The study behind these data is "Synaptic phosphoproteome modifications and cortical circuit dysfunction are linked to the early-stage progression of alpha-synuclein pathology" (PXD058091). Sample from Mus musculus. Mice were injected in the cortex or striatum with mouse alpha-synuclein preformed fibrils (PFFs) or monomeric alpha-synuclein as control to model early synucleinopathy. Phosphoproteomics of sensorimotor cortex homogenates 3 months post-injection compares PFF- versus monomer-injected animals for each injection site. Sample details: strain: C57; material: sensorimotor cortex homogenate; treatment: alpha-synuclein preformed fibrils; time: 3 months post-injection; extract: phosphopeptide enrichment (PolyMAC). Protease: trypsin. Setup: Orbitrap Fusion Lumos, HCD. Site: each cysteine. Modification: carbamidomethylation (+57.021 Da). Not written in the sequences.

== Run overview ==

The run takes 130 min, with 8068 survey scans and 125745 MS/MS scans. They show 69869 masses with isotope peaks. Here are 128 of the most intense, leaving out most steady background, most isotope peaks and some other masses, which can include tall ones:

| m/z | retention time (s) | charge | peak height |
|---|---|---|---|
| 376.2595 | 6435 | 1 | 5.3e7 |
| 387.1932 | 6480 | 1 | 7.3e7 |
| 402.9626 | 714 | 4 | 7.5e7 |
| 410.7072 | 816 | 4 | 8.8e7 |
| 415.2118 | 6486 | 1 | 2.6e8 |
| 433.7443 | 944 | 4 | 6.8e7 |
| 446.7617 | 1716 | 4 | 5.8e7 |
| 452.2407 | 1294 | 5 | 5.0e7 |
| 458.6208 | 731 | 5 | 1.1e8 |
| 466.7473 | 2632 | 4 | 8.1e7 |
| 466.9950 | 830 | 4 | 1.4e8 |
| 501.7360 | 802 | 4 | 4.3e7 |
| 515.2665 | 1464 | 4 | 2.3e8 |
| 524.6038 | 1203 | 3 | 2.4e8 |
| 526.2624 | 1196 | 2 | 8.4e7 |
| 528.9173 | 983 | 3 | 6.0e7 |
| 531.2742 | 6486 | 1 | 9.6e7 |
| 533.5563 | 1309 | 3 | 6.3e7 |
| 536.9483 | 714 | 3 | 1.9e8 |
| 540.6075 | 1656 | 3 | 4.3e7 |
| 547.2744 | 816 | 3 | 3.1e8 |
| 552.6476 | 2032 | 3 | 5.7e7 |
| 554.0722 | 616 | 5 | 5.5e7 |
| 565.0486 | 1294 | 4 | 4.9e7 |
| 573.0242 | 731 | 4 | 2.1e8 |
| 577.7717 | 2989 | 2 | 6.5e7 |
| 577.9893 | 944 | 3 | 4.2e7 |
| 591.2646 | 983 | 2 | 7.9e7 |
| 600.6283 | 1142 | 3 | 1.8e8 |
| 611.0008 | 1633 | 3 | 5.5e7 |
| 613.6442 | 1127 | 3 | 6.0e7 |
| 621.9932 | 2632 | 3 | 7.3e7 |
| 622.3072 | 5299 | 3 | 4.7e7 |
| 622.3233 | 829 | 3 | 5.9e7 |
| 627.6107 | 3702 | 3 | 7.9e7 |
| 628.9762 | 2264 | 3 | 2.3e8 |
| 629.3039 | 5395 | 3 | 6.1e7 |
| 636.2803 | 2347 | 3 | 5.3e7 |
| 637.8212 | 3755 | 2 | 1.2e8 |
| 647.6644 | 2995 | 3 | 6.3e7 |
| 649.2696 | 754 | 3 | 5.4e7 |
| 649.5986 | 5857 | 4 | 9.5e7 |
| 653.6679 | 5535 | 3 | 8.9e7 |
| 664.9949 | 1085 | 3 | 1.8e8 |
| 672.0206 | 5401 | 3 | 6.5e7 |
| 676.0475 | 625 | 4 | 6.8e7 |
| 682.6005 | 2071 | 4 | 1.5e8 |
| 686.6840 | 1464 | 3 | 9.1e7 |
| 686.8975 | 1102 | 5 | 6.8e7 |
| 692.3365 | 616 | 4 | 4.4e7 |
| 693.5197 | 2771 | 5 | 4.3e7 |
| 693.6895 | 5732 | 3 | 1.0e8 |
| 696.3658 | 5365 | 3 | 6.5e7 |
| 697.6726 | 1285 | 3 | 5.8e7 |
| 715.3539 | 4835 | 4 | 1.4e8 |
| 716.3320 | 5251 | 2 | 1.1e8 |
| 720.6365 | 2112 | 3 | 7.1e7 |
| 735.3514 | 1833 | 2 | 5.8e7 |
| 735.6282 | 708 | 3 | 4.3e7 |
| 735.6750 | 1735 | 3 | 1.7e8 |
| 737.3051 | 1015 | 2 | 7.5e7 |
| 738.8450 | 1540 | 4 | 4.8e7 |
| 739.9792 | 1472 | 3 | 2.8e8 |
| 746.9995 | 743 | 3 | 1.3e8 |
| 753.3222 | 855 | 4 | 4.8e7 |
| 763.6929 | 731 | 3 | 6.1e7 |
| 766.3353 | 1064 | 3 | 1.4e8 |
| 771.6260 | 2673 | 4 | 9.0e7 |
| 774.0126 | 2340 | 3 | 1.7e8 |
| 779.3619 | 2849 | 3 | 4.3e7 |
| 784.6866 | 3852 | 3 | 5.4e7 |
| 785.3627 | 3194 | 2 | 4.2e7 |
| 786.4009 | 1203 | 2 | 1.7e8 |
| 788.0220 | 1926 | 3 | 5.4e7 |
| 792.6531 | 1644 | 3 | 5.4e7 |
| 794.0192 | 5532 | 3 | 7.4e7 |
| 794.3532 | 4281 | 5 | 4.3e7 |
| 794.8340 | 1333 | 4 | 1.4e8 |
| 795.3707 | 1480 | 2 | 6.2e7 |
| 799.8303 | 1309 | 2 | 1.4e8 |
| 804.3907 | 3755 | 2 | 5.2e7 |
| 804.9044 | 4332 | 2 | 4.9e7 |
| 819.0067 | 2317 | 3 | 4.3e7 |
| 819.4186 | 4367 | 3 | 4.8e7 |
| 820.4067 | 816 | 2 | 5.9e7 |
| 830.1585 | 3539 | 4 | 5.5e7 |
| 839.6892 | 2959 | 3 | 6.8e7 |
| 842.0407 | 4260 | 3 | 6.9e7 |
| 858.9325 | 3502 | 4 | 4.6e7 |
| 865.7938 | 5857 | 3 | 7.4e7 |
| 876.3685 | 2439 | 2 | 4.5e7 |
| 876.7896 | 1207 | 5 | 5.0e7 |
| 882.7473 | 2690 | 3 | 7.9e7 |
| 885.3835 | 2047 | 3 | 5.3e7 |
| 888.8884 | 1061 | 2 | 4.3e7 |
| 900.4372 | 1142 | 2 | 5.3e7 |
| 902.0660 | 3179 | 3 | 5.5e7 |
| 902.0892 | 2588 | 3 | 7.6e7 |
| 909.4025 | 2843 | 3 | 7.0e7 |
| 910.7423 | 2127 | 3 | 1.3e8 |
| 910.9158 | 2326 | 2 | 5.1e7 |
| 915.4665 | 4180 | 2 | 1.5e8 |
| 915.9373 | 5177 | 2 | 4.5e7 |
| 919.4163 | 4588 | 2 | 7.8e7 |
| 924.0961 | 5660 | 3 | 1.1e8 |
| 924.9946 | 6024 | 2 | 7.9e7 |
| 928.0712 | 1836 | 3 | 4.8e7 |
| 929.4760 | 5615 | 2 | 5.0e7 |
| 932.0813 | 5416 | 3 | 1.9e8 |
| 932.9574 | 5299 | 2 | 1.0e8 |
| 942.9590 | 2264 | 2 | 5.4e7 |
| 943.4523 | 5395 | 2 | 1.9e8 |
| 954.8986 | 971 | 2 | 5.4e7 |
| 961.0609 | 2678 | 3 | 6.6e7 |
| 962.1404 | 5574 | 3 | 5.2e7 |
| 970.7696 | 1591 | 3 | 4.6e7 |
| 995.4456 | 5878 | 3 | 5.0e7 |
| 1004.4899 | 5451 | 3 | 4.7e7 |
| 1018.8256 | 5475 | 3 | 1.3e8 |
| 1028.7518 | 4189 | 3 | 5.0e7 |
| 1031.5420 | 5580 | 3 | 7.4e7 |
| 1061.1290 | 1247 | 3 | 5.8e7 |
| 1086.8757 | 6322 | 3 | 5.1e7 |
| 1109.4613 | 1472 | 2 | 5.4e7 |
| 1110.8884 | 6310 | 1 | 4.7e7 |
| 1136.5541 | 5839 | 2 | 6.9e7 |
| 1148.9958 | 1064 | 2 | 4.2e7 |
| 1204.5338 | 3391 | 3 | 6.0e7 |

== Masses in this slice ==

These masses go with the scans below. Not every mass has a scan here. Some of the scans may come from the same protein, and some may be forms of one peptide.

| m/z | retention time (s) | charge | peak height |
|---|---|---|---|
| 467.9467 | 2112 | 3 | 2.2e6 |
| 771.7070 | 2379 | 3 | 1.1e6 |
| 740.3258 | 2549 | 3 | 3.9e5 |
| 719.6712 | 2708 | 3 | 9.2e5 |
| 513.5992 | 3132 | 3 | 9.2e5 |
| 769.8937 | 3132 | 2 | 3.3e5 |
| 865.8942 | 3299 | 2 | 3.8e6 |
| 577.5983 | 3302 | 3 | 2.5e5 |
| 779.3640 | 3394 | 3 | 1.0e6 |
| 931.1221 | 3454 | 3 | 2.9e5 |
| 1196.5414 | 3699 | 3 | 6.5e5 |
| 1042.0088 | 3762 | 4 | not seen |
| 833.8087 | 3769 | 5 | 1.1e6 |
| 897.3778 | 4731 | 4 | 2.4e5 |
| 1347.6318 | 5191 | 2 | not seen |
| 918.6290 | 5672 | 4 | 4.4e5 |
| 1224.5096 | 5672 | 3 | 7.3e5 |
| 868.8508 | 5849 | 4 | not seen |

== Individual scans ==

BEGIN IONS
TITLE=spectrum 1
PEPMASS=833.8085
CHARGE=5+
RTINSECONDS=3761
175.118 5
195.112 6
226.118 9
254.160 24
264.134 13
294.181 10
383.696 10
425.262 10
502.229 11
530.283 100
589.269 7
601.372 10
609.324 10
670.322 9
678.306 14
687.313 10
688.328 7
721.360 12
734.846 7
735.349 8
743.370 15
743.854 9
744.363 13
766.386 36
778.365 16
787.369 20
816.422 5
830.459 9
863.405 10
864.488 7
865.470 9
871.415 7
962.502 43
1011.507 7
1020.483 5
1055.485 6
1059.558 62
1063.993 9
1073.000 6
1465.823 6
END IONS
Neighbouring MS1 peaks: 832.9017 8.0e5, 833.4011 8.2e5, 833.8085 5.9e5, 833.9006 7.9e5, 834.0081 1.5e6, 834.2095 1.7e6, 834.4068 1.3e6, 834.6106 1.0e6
Hits:
1. RPHHSQPASACGSLSPASQTSPPS[Phospho]PPPPLVPPVPEDLHR (prob. 0.30)
2. RPHHSQPASACGSLSPASQTS[Phospho]PPSPPPPLVPPVPEDLHR (prob. 0.15)
3. RPHHSQPASACGSLSPAS[Phospho]QTSPPSPPPPLVPPVPEDLHR (prob. 0.10)
4. RPHHSQPAS[Phospho]ACGSLSPASQTSPPSPPPPLVPPVPEDLHR (prob. 0.10)
5. another sequence or form (prob. 0.35)
These differ only in where the modification sits.
Source protein: Sorbin and SH3 domain containing 1 (Sorbs1, A0A5F8MPJ2), if the peptide is right
Fragments explained for the first candidate: 175.118 is y1, 195.112 is PP internal, 226.118 is QP internal, 254.160 is b2, 294.181 is VPP internal, 383.696 is y6++, 425.262 is y3, 530.283 is y9++, 601.372 is PPPPLV internal, 678.306 is b13-H2O++, 687.313 is b13++, 734.846 is b14-H2O++, 735.349 is b14-H2O++ 13C, 743.370 is b6, 743.854 is b14++, 766.386 is y6, 778.365 is b15-H2O++, 787.369 is b15++, 830.459 is y15++, 871.415 is b17++, 962.502 is y8, 1020.483 is b20-H2O++, 1059.558 is y9, 1063.993 is b21-H2O++, 1073.000 is b21++, 1465.823 is y13

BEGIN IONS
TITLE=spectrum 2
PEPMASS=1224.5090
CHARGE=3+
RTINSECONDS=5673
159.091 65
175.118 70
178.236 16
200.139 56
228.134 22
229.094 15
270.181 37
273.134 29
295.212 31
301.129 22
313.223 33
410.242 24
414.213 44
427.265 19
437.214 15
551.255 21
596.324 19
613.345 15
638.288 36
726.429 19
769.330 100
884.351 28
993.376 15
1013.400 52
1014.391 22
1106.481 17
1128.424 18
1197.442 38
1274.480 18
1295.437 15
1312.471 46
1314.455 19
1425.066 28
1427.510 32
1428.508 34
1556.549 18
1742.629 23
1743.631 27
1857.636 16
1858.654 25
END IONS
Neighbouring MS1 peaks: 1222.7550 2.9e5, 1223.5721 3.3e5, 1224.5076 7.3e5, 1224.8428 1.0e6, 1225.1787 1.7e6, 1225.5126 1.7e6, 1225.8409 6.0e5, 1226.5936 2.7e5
Hits:
1. AKLNWLSVDFNNWKDWEDDS[Phospho]DEDMSNFDR (prob. 0.99)
Source protein: Prostaglandin E synthase 3 (Ptges3, Q9R0Q7)
Peaks accounted for: 159.091 is imm. W, 175.118 is y1, 200.139 is b2, 228.134 is LN internal, 229.094 is NN internal, 273.134 is NW-CO internal, 295.212 is b3-H2O, 301.129 is NW internal, 313.223 is b3, 410.242 is b4-NH3, 414.213 is LNW internal, 427.265 is b4, 437.214 is y3, 551.255 is y4, 596.324 is b5-NH3, 613.345 is b5, 638.288 is y5, 726.429 is b6, 769.330 is y6, 884.351 is y7, 993.376 is y16-H3PO4++, 1013.400 is y8, 1128.424 is y9, 1197.442 is y10-H3PO4, 1295.437 is y10, 1312.471 is y11-H3PO4, 1314.455 is y20-NH3++, 1427.510 is y12-H3PO4, 1428.508 is y12-H3PO4 13C, 1556.549 is y13-H3PO4, 1742.629 is y14-H3PO4, 1743.631 is y14-H3PO4 13C, 1857.636 is y15-H3PO4, 1858.654 is y15-H3PO4 13C

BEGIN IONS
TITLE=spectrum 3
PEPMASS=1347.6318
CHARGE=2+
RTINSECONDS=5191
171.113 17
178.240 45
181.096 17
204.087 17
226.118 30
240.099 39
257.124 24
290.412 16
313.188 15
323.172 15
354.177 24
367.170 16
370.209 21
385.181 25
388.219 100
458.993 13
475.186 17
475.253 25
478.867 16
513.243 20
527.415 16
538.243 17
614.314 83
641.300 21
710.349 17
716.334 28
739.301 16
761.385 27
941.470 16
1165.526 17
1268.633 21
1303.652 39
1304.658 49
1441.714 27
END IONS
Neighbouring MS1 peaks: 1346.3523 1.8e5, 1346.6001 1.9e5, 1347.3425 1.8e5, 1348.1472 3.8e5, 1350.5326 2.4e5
Hits:
1. AVGSMPTAGS[Phospho]AGSVPENLNLFPEPGSK (prob. 0.25)
2. AVGSMPTAGSAGS[Phospho]VPENLNLFPEPGSK (prob. 0.20)
3. AVGS[Phospho]MPTAGSAGSVPENLNLFPEPGSK (prob. 0.10)
4. another sequence or form (prob. 0.45)
These differ only in where the modification sits.
Source protein: Stromal membrane-associated protein 2 (Smap2, Q7TN29), if the peptide is right
Fragments explained for the first candidate: 171.113 is b2, 370.209 is y4-H2O, 388.219 is y4, 614.314 is y6, 761.385 is y7, 941.470 is y19-H3PO4++

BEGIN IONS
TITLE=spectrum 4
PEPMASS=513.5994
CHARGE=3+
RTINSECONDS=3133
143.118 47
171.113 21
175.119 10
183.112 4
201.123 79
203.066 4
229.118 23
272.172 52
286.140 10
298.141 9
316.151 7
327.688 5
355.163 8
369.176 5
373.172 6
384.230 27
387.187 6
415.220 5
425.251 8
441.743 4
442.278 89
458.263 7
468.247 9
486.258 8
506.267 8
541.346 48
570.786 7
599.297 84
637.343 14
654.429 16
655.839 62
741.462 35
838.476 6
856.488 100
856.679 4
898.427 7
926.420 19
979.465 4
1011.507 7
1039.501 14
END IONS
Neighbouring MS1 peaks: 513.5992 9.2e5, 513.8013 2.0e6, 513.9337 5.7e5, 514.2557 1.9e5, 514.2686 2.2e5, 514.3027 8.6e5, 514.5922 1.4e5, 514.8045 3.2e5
Hits:
1. DLLGEEDIPREPR (prob. 0.99)
Source protein: Disks large homolog 4 (Dlg4, Q62108)
Peaks accounted for: 175.119 is y1, 201.123 is a2, 229.118 is b2, 272.172 is y2, 327.688 is y5++, 384.230 is y6++, 441.743 is y7++, 506.267 is y8++, 570.786 is y9++, 599.297 is y10++, 637.343 is y5-NH3, 655.839 is y11++
Likely co-fragmented peptide: AVDSLVPIGR (2+), giving 171.113 is b2, 286.140 is b3, 373.172 is b4, 442.278 is y4, 486.258 is b5, 541.346 is y5, 654.429 is y6, 741.462 is y7, 856.488 is y8

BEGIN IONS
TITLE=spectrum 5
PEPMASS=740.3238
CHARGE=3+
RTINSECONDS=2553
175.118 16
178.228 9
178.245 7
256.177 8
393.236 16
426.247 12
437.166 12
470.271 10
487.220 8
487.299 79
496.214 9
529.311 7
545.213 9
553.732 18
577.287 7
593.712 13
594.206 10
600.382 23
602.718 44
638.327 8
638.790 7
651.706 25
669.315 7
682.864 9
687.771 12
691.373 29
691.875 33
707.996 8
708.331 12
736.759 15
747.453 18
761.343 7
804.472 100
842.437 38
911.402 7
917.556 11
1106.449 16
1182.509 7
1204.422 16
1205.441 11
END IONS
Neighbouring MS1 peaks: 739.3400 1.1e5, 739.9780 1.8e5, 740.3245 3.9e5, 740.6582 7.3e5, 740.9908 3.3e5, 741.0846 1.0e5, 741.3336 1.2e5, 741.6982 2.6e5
Hits:
1. RVHS[Phospho]DS[Phospho]ETDDIGFIPSKR (prob. 0.90)
2. RVHS[Phospho]DSET[Phospho]DDIGFIPSKR (prob. 0.05)
These differ only in where the modification sits.
Source protein: Disks large homolog 4 (Dlg4, Q62108)
Fragments explained for the first candidate: 175.118 is y1, 256.177 is b2, 393.236 is b3, 437.166 is b7-H3PO4++, 470.271 is y4-NH3, 487.299 is y4, 577.287 is b5-H3PO4, 600.382 is y5, 602.718 is b10-H3PO4++, 651.706 is b10++, 687.771 is b12-H3PO4++, 736.759 is b12++, 747.453 is y6, 804.472 is y7, 917.556 is y8, 1204.422 is b10-H3PO4

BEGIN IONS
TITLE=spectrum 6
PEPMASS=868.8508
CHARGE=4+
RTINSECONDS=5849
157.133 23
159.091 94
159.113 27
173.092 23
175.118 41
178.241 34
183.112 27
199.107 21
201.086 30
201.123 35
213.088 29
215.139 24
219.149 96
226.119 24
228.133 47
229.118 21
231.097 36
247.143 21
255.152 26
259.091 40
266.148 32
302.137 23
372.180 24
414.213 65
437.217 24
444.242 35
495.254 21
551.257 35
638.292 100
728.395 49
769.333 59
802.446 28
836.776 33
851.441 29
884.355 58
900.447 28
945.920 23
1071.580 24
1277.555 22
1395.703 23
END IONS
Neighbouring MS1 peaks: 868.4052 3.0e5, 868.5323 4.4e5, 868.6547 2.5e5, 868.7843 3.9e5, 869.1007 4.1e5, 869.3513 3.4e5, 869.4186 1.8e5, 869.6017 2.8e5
Against scan 2, the neutral mass is about 199.13 Da lighter. Recurring here: scan 2's y1, y3, y4, y5, y6 and y7. Shifted by that mass: scan 2's b4 to 228.133 (b2 here), b5 to 414.213 (b3 here).
Hits:
1. LNWLS[Phospho]VDFNNWKDWEDDSDEDMSNFDR (prob. 0.50)
2. LNWLSVDFNNWKDWEDDS[Phospho]DEDMSNFDR (prob. 0.35)
These differ only in where the modification sits.
Source protein: Prostaglandin E synthase 3 (Ptges3, Q9R0Q7)
Fragments explained for the first candidate: 159.091 is imm. W, 175.118 is y1, 228.133 is b2, 414.213 is b3, 437.217 is y3, 551.257 is y4, 638.292 is y5, 769.333 is y6, 884.355 is y7

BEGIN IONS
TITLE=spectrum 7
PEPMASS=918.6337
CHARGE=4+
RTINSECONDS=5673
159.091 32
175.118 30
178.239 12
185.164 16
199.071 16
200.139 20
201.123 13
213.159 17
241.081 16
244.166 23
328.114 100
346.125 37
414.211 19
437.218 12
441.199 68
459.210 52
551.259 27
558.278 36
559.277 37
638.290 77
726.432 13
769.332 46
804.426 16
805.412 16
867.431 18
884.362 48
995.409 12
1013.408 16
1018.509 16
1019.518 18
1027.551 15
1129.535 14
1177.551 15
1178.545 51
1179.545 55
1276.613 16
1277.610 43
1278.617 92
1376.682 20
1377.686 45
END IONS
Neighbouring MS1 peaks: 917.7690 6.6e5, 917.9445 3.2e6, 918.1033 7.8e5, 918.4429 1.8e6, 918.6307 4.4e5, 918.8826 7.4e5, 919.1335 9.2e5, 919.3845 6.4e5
Same neutral mass as scan 2, in a different charge state and at about the same time. Shared peaks include that scan's b6, y1, y3, y4, y5, y6, y7 and y8.
Hits:
1. AKLNWLSVDFNNWKDWEDDS[Phospho]DEDMSNFDR (prob. 0.65)
2. AKLNWLS[Phospho]VDFNNWKDWEDDSDEDMSNFDR (prob. 0.25)
These differ only in where the modification sits.
Source protein: Prostaglandin E synthase 3 (Ptges3, Q9R0Q7)
Fragments explained for the first candidate: 159.091 is imm. W, 175.118 is y1, 200.139 is b2, 414.211 is LNW internal, 437.218 is y3, 551.259 is y4, 638.290 is y5, 726.432 is b6, 769.332 is y6, 884.362 is y7, 1013.408 is y8, 1027.551 is b9

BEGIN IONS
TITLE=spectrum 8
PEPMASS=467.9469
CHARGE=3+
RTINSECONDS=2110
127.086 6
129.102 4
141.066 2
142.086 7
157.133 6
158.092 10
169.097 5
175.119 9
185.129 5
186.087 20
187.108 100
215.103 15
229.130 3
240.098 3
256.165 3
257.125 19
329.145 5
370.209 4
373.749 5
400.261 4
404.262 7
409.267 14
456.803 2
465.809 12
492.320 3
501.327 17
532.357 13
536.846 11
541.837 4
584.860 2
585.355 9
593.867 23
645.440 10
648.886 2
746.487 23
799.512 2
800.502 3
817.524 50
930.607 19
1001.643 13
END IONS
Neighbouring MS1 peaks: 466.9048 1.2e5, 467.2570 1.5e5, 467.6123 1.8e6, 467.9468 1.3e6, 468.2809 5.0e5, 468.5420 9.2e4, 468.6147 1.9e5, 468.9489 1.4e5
Hits:
1. AATEVLAALLKSSK (prob. 0.75)
2. another sequence or form (prob. 0.25)
Source protein: Cytosolic carboxypeptidase 4 (Agbl1, Q09M05), if the peptide is right
Peaks accounted for: 373.749 is y7++, 400.261 is y8-H2O++, 409.267 is y8++, 456.803 is y9-H2O++, 465.809 is y9++, 584.860 is b12++, 746.487 is y7, 799.512 is y8-H2O, 800.502 is y8-NH3, 817.524 is y8, 930.607 is y9

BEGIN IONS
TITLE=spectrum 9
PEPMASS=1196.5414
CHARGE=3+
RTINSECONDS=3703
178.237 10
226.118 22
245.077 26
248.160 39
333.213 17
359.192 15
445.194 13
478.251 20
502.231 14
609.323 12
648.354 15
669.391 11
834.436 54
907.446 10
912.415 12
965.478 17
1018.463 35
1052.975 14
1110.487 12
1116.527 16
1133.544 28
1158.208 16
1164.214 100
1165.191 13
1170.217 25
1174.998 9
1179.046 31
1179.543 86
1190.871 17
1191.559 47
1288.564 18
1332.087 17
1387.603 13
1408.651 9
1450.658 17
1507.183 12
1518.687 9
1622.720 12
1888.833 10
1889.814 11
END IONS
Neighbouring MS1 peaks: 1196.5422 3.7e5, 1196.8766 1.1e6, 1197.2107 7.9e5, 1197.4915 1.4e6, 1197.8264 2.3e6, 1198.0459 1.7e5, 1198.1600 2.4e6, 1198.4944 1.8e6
Hits:
1. DELSLEDSSRGESPVTADVSRGS[Phospho]PECVGLTETK (prob. 0.55)
2. DELSLEDSSRGESPVTADVS[Phospho]RGSPECVGLTETK (prob. 0.15)
3. DELSLEDSSRGES[Phospho]PVTADVSRGSPECVGLTETK (prob. 0.10)
4. another sequence or form (prob. 0.20)
These differ only in where the modification sits.
Source protein: Stromal interaction molecule 2 (Stim2, P83093), if the peptide is right
Fragments explained for the first candidate: 245.077 is b2, 248.160 is y2, 359.192 is y3-H2O, 445.194 is b4, 478.251 is y4, 648.354 is y6, 907.446 is y8, 1116.527 is y10-NH3, 1133.544 is y10, 1179.046 is b23-H3PO4++, 1179.543 is b23-H3PO4++ 13C, 1190.871 is precursor-NH3+++, 1332.087 is b25-H2O++, 1387.603 is b13-H2O, 1888.833 is b18

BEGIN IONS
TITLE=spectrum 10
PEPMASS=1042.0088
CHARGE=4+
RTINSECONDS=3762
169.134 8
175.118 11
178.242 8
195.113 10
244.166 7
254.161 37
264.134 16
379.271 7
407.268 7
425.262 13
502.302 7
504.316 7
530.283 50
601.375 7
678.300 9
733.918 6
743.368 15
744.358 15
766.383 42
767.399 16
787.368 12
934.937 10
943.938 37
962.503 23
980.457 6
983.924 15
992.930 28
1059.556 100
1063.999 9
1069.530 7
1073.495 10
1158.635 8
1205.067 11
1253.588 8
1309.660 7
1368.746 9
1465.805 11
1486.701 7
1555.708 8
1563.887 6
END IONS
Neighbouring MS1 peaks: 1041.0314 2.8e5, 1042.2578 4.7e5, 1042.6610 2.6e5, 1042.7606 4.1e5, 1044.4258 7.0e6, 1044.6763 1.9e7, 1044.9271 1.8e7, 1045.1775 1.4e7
Hits:
1. RPHHSQPASACGSLSPASQTS[Phospho]PPSPPPPLVPPVPEDLHR (prob. 0.45)
2. RPHHSQPASACGSLSPASQTSPPS[Phospho]PPPPLVPPVPEDLHR (prob. 0.20)
3. RPHHSQPASACGSLSPAS[Phospho]QTSPPSPPPPLVPPVPEDLHR (prob. 0.15)
4. RPHHSQPASACGSLSPASQT[Phospho]SPPSPPPPLVPPVPEDLHR (prob. 0.05)
5. another sequence or form (prob. 0.15)
These differ only in where the modification sits.
Source protein: Sorbin and SH3 domain containing 1 (Sorbs1, A0A5F8MPJ2)
Fragments explained for the first candidate: 175.118 is y1, 195.113 is PP internal, 254.161 is b2, 407.268 is PPLV internal, 425.262 is y3, 502.302 is PPPPL internal, 504.316 is PPPLV internal, 530.283 is y9++, 601.375 is PPPPLV internal, 678.300 is b13-H2O++, 743.368 is b6, 766.383 is y6, 787.368 is b15++, 962.503 is y8, 1059.556 is y9, 1063.999 is b21-H3PO4++, 1069.530 is b10, 1158.635 is y10, 1465.805 is y13, 1486.701 is b14, 1555.708 is b15-H2O

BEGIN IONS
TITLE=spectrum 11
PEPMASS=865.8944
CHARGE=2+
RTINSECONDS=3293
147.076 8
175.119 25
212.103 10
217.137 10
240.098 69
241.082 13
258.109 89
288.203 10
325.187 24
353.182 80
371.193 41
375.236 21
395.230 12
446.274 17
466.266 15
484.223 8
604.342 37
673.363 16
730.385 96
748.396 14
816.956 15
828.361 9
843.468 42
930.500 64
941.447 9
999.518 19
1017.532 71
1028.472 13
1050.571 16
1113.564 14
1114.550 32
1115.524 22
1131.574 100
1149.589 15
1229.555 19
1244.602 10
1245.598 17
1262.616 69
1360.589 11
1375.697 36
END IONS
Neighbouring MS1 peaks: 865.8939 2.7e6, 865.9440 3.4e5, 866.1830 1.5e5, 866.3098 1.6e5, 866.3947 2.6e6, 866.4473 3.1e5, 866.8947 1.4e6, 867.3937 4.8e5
Hits:
1. EQLMNSSLGS[Phospho]GTASLR (prob. 0.98)
Source protein: Disks large homolog 4 (Dlg4, Q62108)
Peaks accounted for: 175.119 is y1, 240.098 is b2-H2O, 241.082 is b2-NH3, 258.109 is b2, 288.203 is y2, 353.182 is b3-H2O, 371.193 is b3, 375.236 is y3, 446.274 is y4, 484.223 is b4-H2O, 604.342 is y6, 673.363 is y7-H3PO4, 730.385 is y8-H3PO4, 828.361 is y8, 843.468 is y9-H3PO4, 930.500 is y10-H3PO4, 941.447 is y9, 1017.532 is y11-H3PO4, 1028.472 is y10, 1131.574 is y12-H3PO4, 1229.555 is y12, 1262.616 is y13-H3PO4, 1360.589 is y13, 1375.697 is y14-H3PO4

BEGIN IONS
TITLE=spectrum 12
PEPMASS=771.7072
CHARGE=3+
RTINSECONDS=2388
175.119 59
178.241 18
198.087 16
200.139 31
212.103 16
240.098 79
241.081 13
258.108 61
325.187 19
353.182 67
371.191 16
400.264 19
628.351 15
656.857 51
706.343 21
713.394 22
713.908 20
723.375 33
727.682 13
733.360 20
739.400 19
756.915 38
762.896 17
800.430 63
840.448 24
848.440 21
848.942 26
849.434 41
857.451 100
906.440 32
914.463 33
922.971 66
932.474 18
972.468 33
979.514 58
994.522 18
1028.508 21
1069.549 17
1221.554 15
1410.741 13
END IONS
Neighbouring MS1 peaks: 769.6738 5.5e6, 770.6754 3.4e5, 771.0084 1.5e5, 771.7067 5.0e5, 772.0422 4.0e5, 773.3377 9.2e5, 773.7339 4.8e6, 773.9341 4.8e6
Hits:
1. EQLMNSSLGS[Phospho]GTASLRSNPKR (prob. 0.40)
2. EQLMNSSLGSGTASLRS[Phospho]NPKR (prob. 0.30)
3. EQLMNSSLGSGTAS[Phospho]LRSNPKR (prob. 0.20)
4. EQLMNSSLGSGT[Phospho]ASLRSNPKR (prob. 0.10)
These differ only in where the modification sits.
Source protein: Disks large homolog 4 (Dlg4, Q62108)
Fragments explained for the first candidate: 175.119 is y1, 212.103 is NP internal, 240.098 is b2-H2O, 241.081 is b2-NH3, 258.108 is b2, 353.182 is b3-H2O, 371.191 is b3, 400.264 is y3, 628.351 is y12-H3PO4++, 656.857 is y13-H3PO4++, 713.394 is y14-H3PO4++, 756.915 is y15-H3PO4++, 800.430 is y16-H3PO4++, 849.434 is y16++, 857.451 is y17-H3PO4++, 906.440 is y17++, 922.971 is y18-H3PO4++, 979.514 is y19-H3PO4++, 1028.508 is y19++

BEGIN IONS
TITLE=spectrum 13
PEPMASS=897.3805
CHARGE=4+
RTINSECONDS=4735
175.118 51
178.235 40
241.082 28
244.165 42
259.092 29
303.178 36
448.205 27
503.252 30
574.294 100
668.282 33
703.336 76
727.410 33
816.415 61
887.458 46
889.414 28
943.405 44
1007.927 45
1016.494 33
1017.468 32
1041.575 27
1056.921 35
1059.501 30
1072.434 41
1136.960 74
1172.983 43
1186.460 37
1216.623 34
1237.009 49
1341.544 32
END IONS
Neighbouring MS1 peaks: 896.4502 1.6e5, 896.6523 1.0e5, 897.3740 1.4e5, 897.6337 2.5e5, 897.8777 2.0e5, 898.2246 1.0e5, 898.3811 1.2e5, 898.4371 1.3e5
Hits:
1. S[Phospho]EDGRILSDREEEEEEEEEAEEALEAAEQR (prob. 0.60)
2. SEDGRILS[Phospho]DREEEEEEEEEAEEALEAAEQR (prob. 0.30)
These differ only in where the modification sits.
Source protein: 1-phosphatidylinositol 4,5-bisphosphate phosphodiesterase delta-3 (Plcd3, Q8K2J0)
Fragments explained for the first candidate: 175.118 is y1, 241.082 is EE-H2O internal, 259.092 is EE internal, 303.178 is y2, 503.252 is y4, 574.294 is y5, 703.336 is y6, 816.415 is y7, 887.458 is y8, 943.405 is b16-H3PO4++, 1007.927 is b17-H3PO4++, 1016.494 is y9, 1056.921 is b17++, 1072.434 is b18-H3PO4++, 1136.960 is b19-H3PO4++, 1237.009 is b21-H3PO4++

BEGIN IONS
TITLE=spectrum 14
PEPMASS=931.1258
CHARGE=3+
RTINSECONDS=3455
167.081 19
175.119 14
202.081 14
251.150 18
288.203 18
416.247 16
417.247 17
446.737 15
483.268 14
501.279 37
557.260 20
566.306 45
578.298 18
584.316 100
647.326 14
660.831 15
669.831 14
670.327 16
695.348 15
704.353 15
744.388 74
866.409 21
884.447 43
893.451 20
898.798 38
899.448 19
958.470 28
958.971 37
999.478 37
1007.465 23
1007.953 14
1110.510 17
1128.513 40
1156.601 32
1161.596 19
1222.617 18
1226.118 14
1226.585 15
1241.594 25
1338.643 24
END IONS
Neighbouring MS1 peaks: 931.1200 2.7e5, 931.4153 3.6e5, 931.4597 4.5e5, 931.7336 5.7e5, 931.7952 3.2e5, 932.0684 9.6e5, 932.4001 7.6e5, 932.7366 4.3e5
Hits:
1. IHDLREQLMNSSLGSGTAS[Phospho]LRSNPK (prob. 0.20)
2. IHDLREQLMNSSLGSGTASLRS[Phospho]NPK (prob. 0.20)
3. IHDLREQLMNSSLGS[Phospho]GTASLRSNPK (prob. 0.10)
4. IHDLREQLMNSSLGSGT[Phospho]ASLRSNPK (prob. 0.10)
5. another sequence or form (prob. 0.40)
These differ only in where the modification sits.
Source protein: Disks large homolog 4 (Dlg4, Q62108), if the peptide is right
Fragments explained for the first candidate: 251.150 is b2, 446.737 is b7++, 584.316 is y5-NH3, 660.831 is b11-NH3++, 1110.510 is y10, 1156.601 is y12-H3PO4

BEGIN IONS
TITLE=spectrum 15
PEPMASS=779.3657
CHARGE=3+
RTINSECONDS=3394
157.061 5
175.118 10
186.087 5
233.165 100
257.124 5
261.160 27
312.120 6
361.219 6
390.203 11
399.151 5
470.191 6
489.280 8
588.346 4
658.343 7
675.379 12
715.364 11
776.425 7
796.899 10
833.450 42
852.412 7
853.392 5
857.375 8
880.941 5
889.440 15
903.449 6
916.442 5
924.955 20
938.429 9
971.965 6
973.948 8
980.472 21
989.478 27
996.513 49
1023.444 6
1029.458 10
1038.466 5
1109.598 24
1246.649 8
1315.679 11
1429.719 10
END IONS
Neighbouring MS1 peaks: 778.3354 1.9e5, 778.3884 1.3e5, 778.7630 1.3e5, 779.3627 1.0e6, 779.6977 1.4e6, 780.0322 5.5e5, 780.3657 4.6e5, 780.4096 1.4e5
Hits:
1. FIEAGQYNS[Phospho]HLYGTSVQSVR (prob. 0.99)
Source protein: Disks large homolog 4 (Dlg4, Q62108)
Peaks accounted for: 175.118 is y1, 186.087 is GQ internal, 233.165 is a2, 257.124 is AGQ internal, 261.160 is b2, 361.219 is y3, 390.203 is b3, 489.280 is y4, 588.346 is y5, 658.343 is y6-NH3, 675.379 is y6, 715.364 is y13-H3PO4++, 776.425 is y7, 796.899 is y14-H3PO4++, 833.450 is y8, 889.440 is y16-H3PO4++, 924.955 is y17-H3PO4++, 938.429 is y16++, 973.948 is y17++, 989.478 is y18-H3PO4++, 996.513 is y9, 1023.444 is b18-NH3++, 1029.458 is y18-H2O++, 1038.466 is y18++, 1109.598 is y10, 1246.649 is y11, 1315.679 is y12-H3PO4, 1429.719 is y13-H3PO4

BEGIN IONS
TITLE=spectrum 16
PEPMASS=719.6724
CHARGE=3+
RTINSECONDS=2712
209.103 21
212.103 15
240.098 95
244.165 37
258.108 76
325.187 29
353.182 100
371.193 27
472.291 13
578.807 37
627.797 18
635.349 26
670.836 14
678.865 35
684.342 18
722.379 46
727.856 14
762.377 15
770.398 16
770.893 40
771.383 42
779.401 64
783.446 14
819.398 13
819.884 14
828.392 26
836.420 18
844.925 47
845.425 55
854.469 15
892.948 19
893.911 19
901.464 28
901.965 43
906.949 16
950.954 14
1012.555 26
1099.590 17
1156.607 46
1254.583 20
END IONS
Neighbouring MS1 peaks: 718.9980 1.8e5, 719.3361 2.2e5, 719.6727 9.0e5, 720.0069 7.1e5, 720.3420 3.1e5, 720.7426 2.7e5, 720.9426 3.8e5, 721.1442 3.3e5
Hits:
1. EQLMNSSLGSGTAS[Phospho]LRSNPK (prob. 0.50)
2. EQLMNSSLGSGTASLRS[Phospho]NPK (prob. 0.45)
These differ only in where the modification sits.
Source protein: Disks large homolog 4 (Dlg4, Q62108)
Fragments explained for the first candidate: 212.103 is NP internal, 240.098 is b2-H2O, 244.165 is y2, 258.108 is b2, 353.182 is b3-H2O, 371.193 is b3, 578.807 is y12-H3PO4++, 627.797 is y12++, 635.349 is y13-H3PO4++, 678.865 is y14-H3PO4++, 684.342 is y13++, 722.379 is y15-H3PO4++, 727.856 is y14++, 779.401 is y16-H3PO4++, 783.446 is y7-H3PO4, 819.884 is y16-NH3++, 828.392 is y16++, 844.925 is y17-H3PO4++, 845.425 is y17-H3PO4++ 13C, 893.911 is y17++, 901.464 is y18-H3PO4++, 901.965 is y18-H3PO4++ 13C, 1012.555 is y10-H3PO4, 1099.590 is y11-H3PO4, 1156.607 is y12-H3PO4, 1254.583 is y12

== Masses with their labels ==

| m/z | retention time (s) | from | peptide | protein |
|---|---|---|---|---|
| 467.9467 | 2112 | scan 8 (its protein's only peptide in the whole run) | AATEVLAALLKSSK (uncertain) | Agbl1, if the peptide is right (rests on one peptide) |
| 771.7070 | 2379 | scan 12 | EQLMNSSLGS[Phospho]GTASLRSNPKR (site uncertain) | Dlg4 |
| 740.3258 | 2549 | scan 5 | RVHS[Phospho]DS[Phospho]ETDDIGFIPSKR (site uncertain) | Dlg4 |
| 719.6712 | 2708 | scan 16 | EQLMNSSLGSGTAS[Phospho]LRSNPK (site uncertain) | Dlg4 |
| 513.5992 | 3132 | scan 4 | DLLGEEDIPREPR | Dlg4 |
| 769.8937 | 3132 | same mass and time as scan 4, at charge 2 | DLLGEEDIPREPR | Dlg4 |
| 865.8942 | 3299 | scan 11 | EQLMNSSLGS[Phospho]GTASLR | Dlg4 |
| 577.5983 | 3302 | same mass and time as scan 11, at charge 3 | EQLMNSSLGS[Phospho]GTASLR | Dlg4 |
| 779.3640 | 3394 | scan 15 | FIEAGQYNS[Phospho]HLYGTSVQSVR | Dlg4 |
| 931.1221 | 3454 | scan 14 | IHDLREQLMNSSLGSGTAS[Phospho]LRSNPK (only a guess) | Dlg4, if the peptide is right |
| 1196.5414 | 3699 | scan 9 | DELSLEDSSRGESPVTADVSRGS[Phospho]PECVGLTETK (uncertain) | Stim2, if the peptide is right |
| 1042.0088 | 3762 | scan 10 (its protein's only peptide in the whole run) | RPHHSQPASACGSLSPASQTS[Phospho]PPSPPPPLVPPVPEDLHR (site uncertain) | Sorbs1 (rests on one peptide) |
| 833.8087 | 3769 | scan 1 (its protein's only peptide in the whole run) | RPHHSQPASACGSLSPASQTSPPS[Phospho]PPPPLVPPVPEDLHR (only a guess) | Sorbs1, if the peptide is right (rests on one peptide) |
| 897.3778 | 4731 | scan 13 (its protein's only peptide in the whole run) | S[Phospho]EDGRILSDREEEEEEEEEAEEALEAAEQR (site uncertain) | Plcd3 (rests on one peptide) |
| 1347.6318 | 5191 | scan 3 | AVGSMPTAGS[Phospho]AGSVPENLNLFPEPGSK (only a guess) | Smap2, if the peptide is right |
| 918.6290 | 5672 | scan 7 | AKLNWLSVDFNNWKDWEDDS[Phospho]DEDMSNFDR (site uncertain) | Ptges3 |
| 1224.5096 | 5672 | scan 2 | AKLNWLSVDFNNWKDWEDDS[Phospho]DEDMSNFDR | Ptges3 |
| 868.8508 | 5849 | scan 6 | LNWLS[Phospho]VDFNNWKDWEDDSDEDMSNFDR (site uncertain) | Ptges3 |

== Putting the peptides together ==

- Scans 2, 6 and 7: 2 peptides of Prostaglandin E synthase 3 (Ptges3, Q9R0Q7). These scans cover residues 94-122 of its 160 residues.
- Scans 4, 5, 11, 12, 15 and 16: 6 peptides of Disks large homolog 4 (Dlg4, Q62108). These scans cover residues 300-312, 409-429, 475-492 and 598-617 of its 724 residues. Scan 14 may belong here too.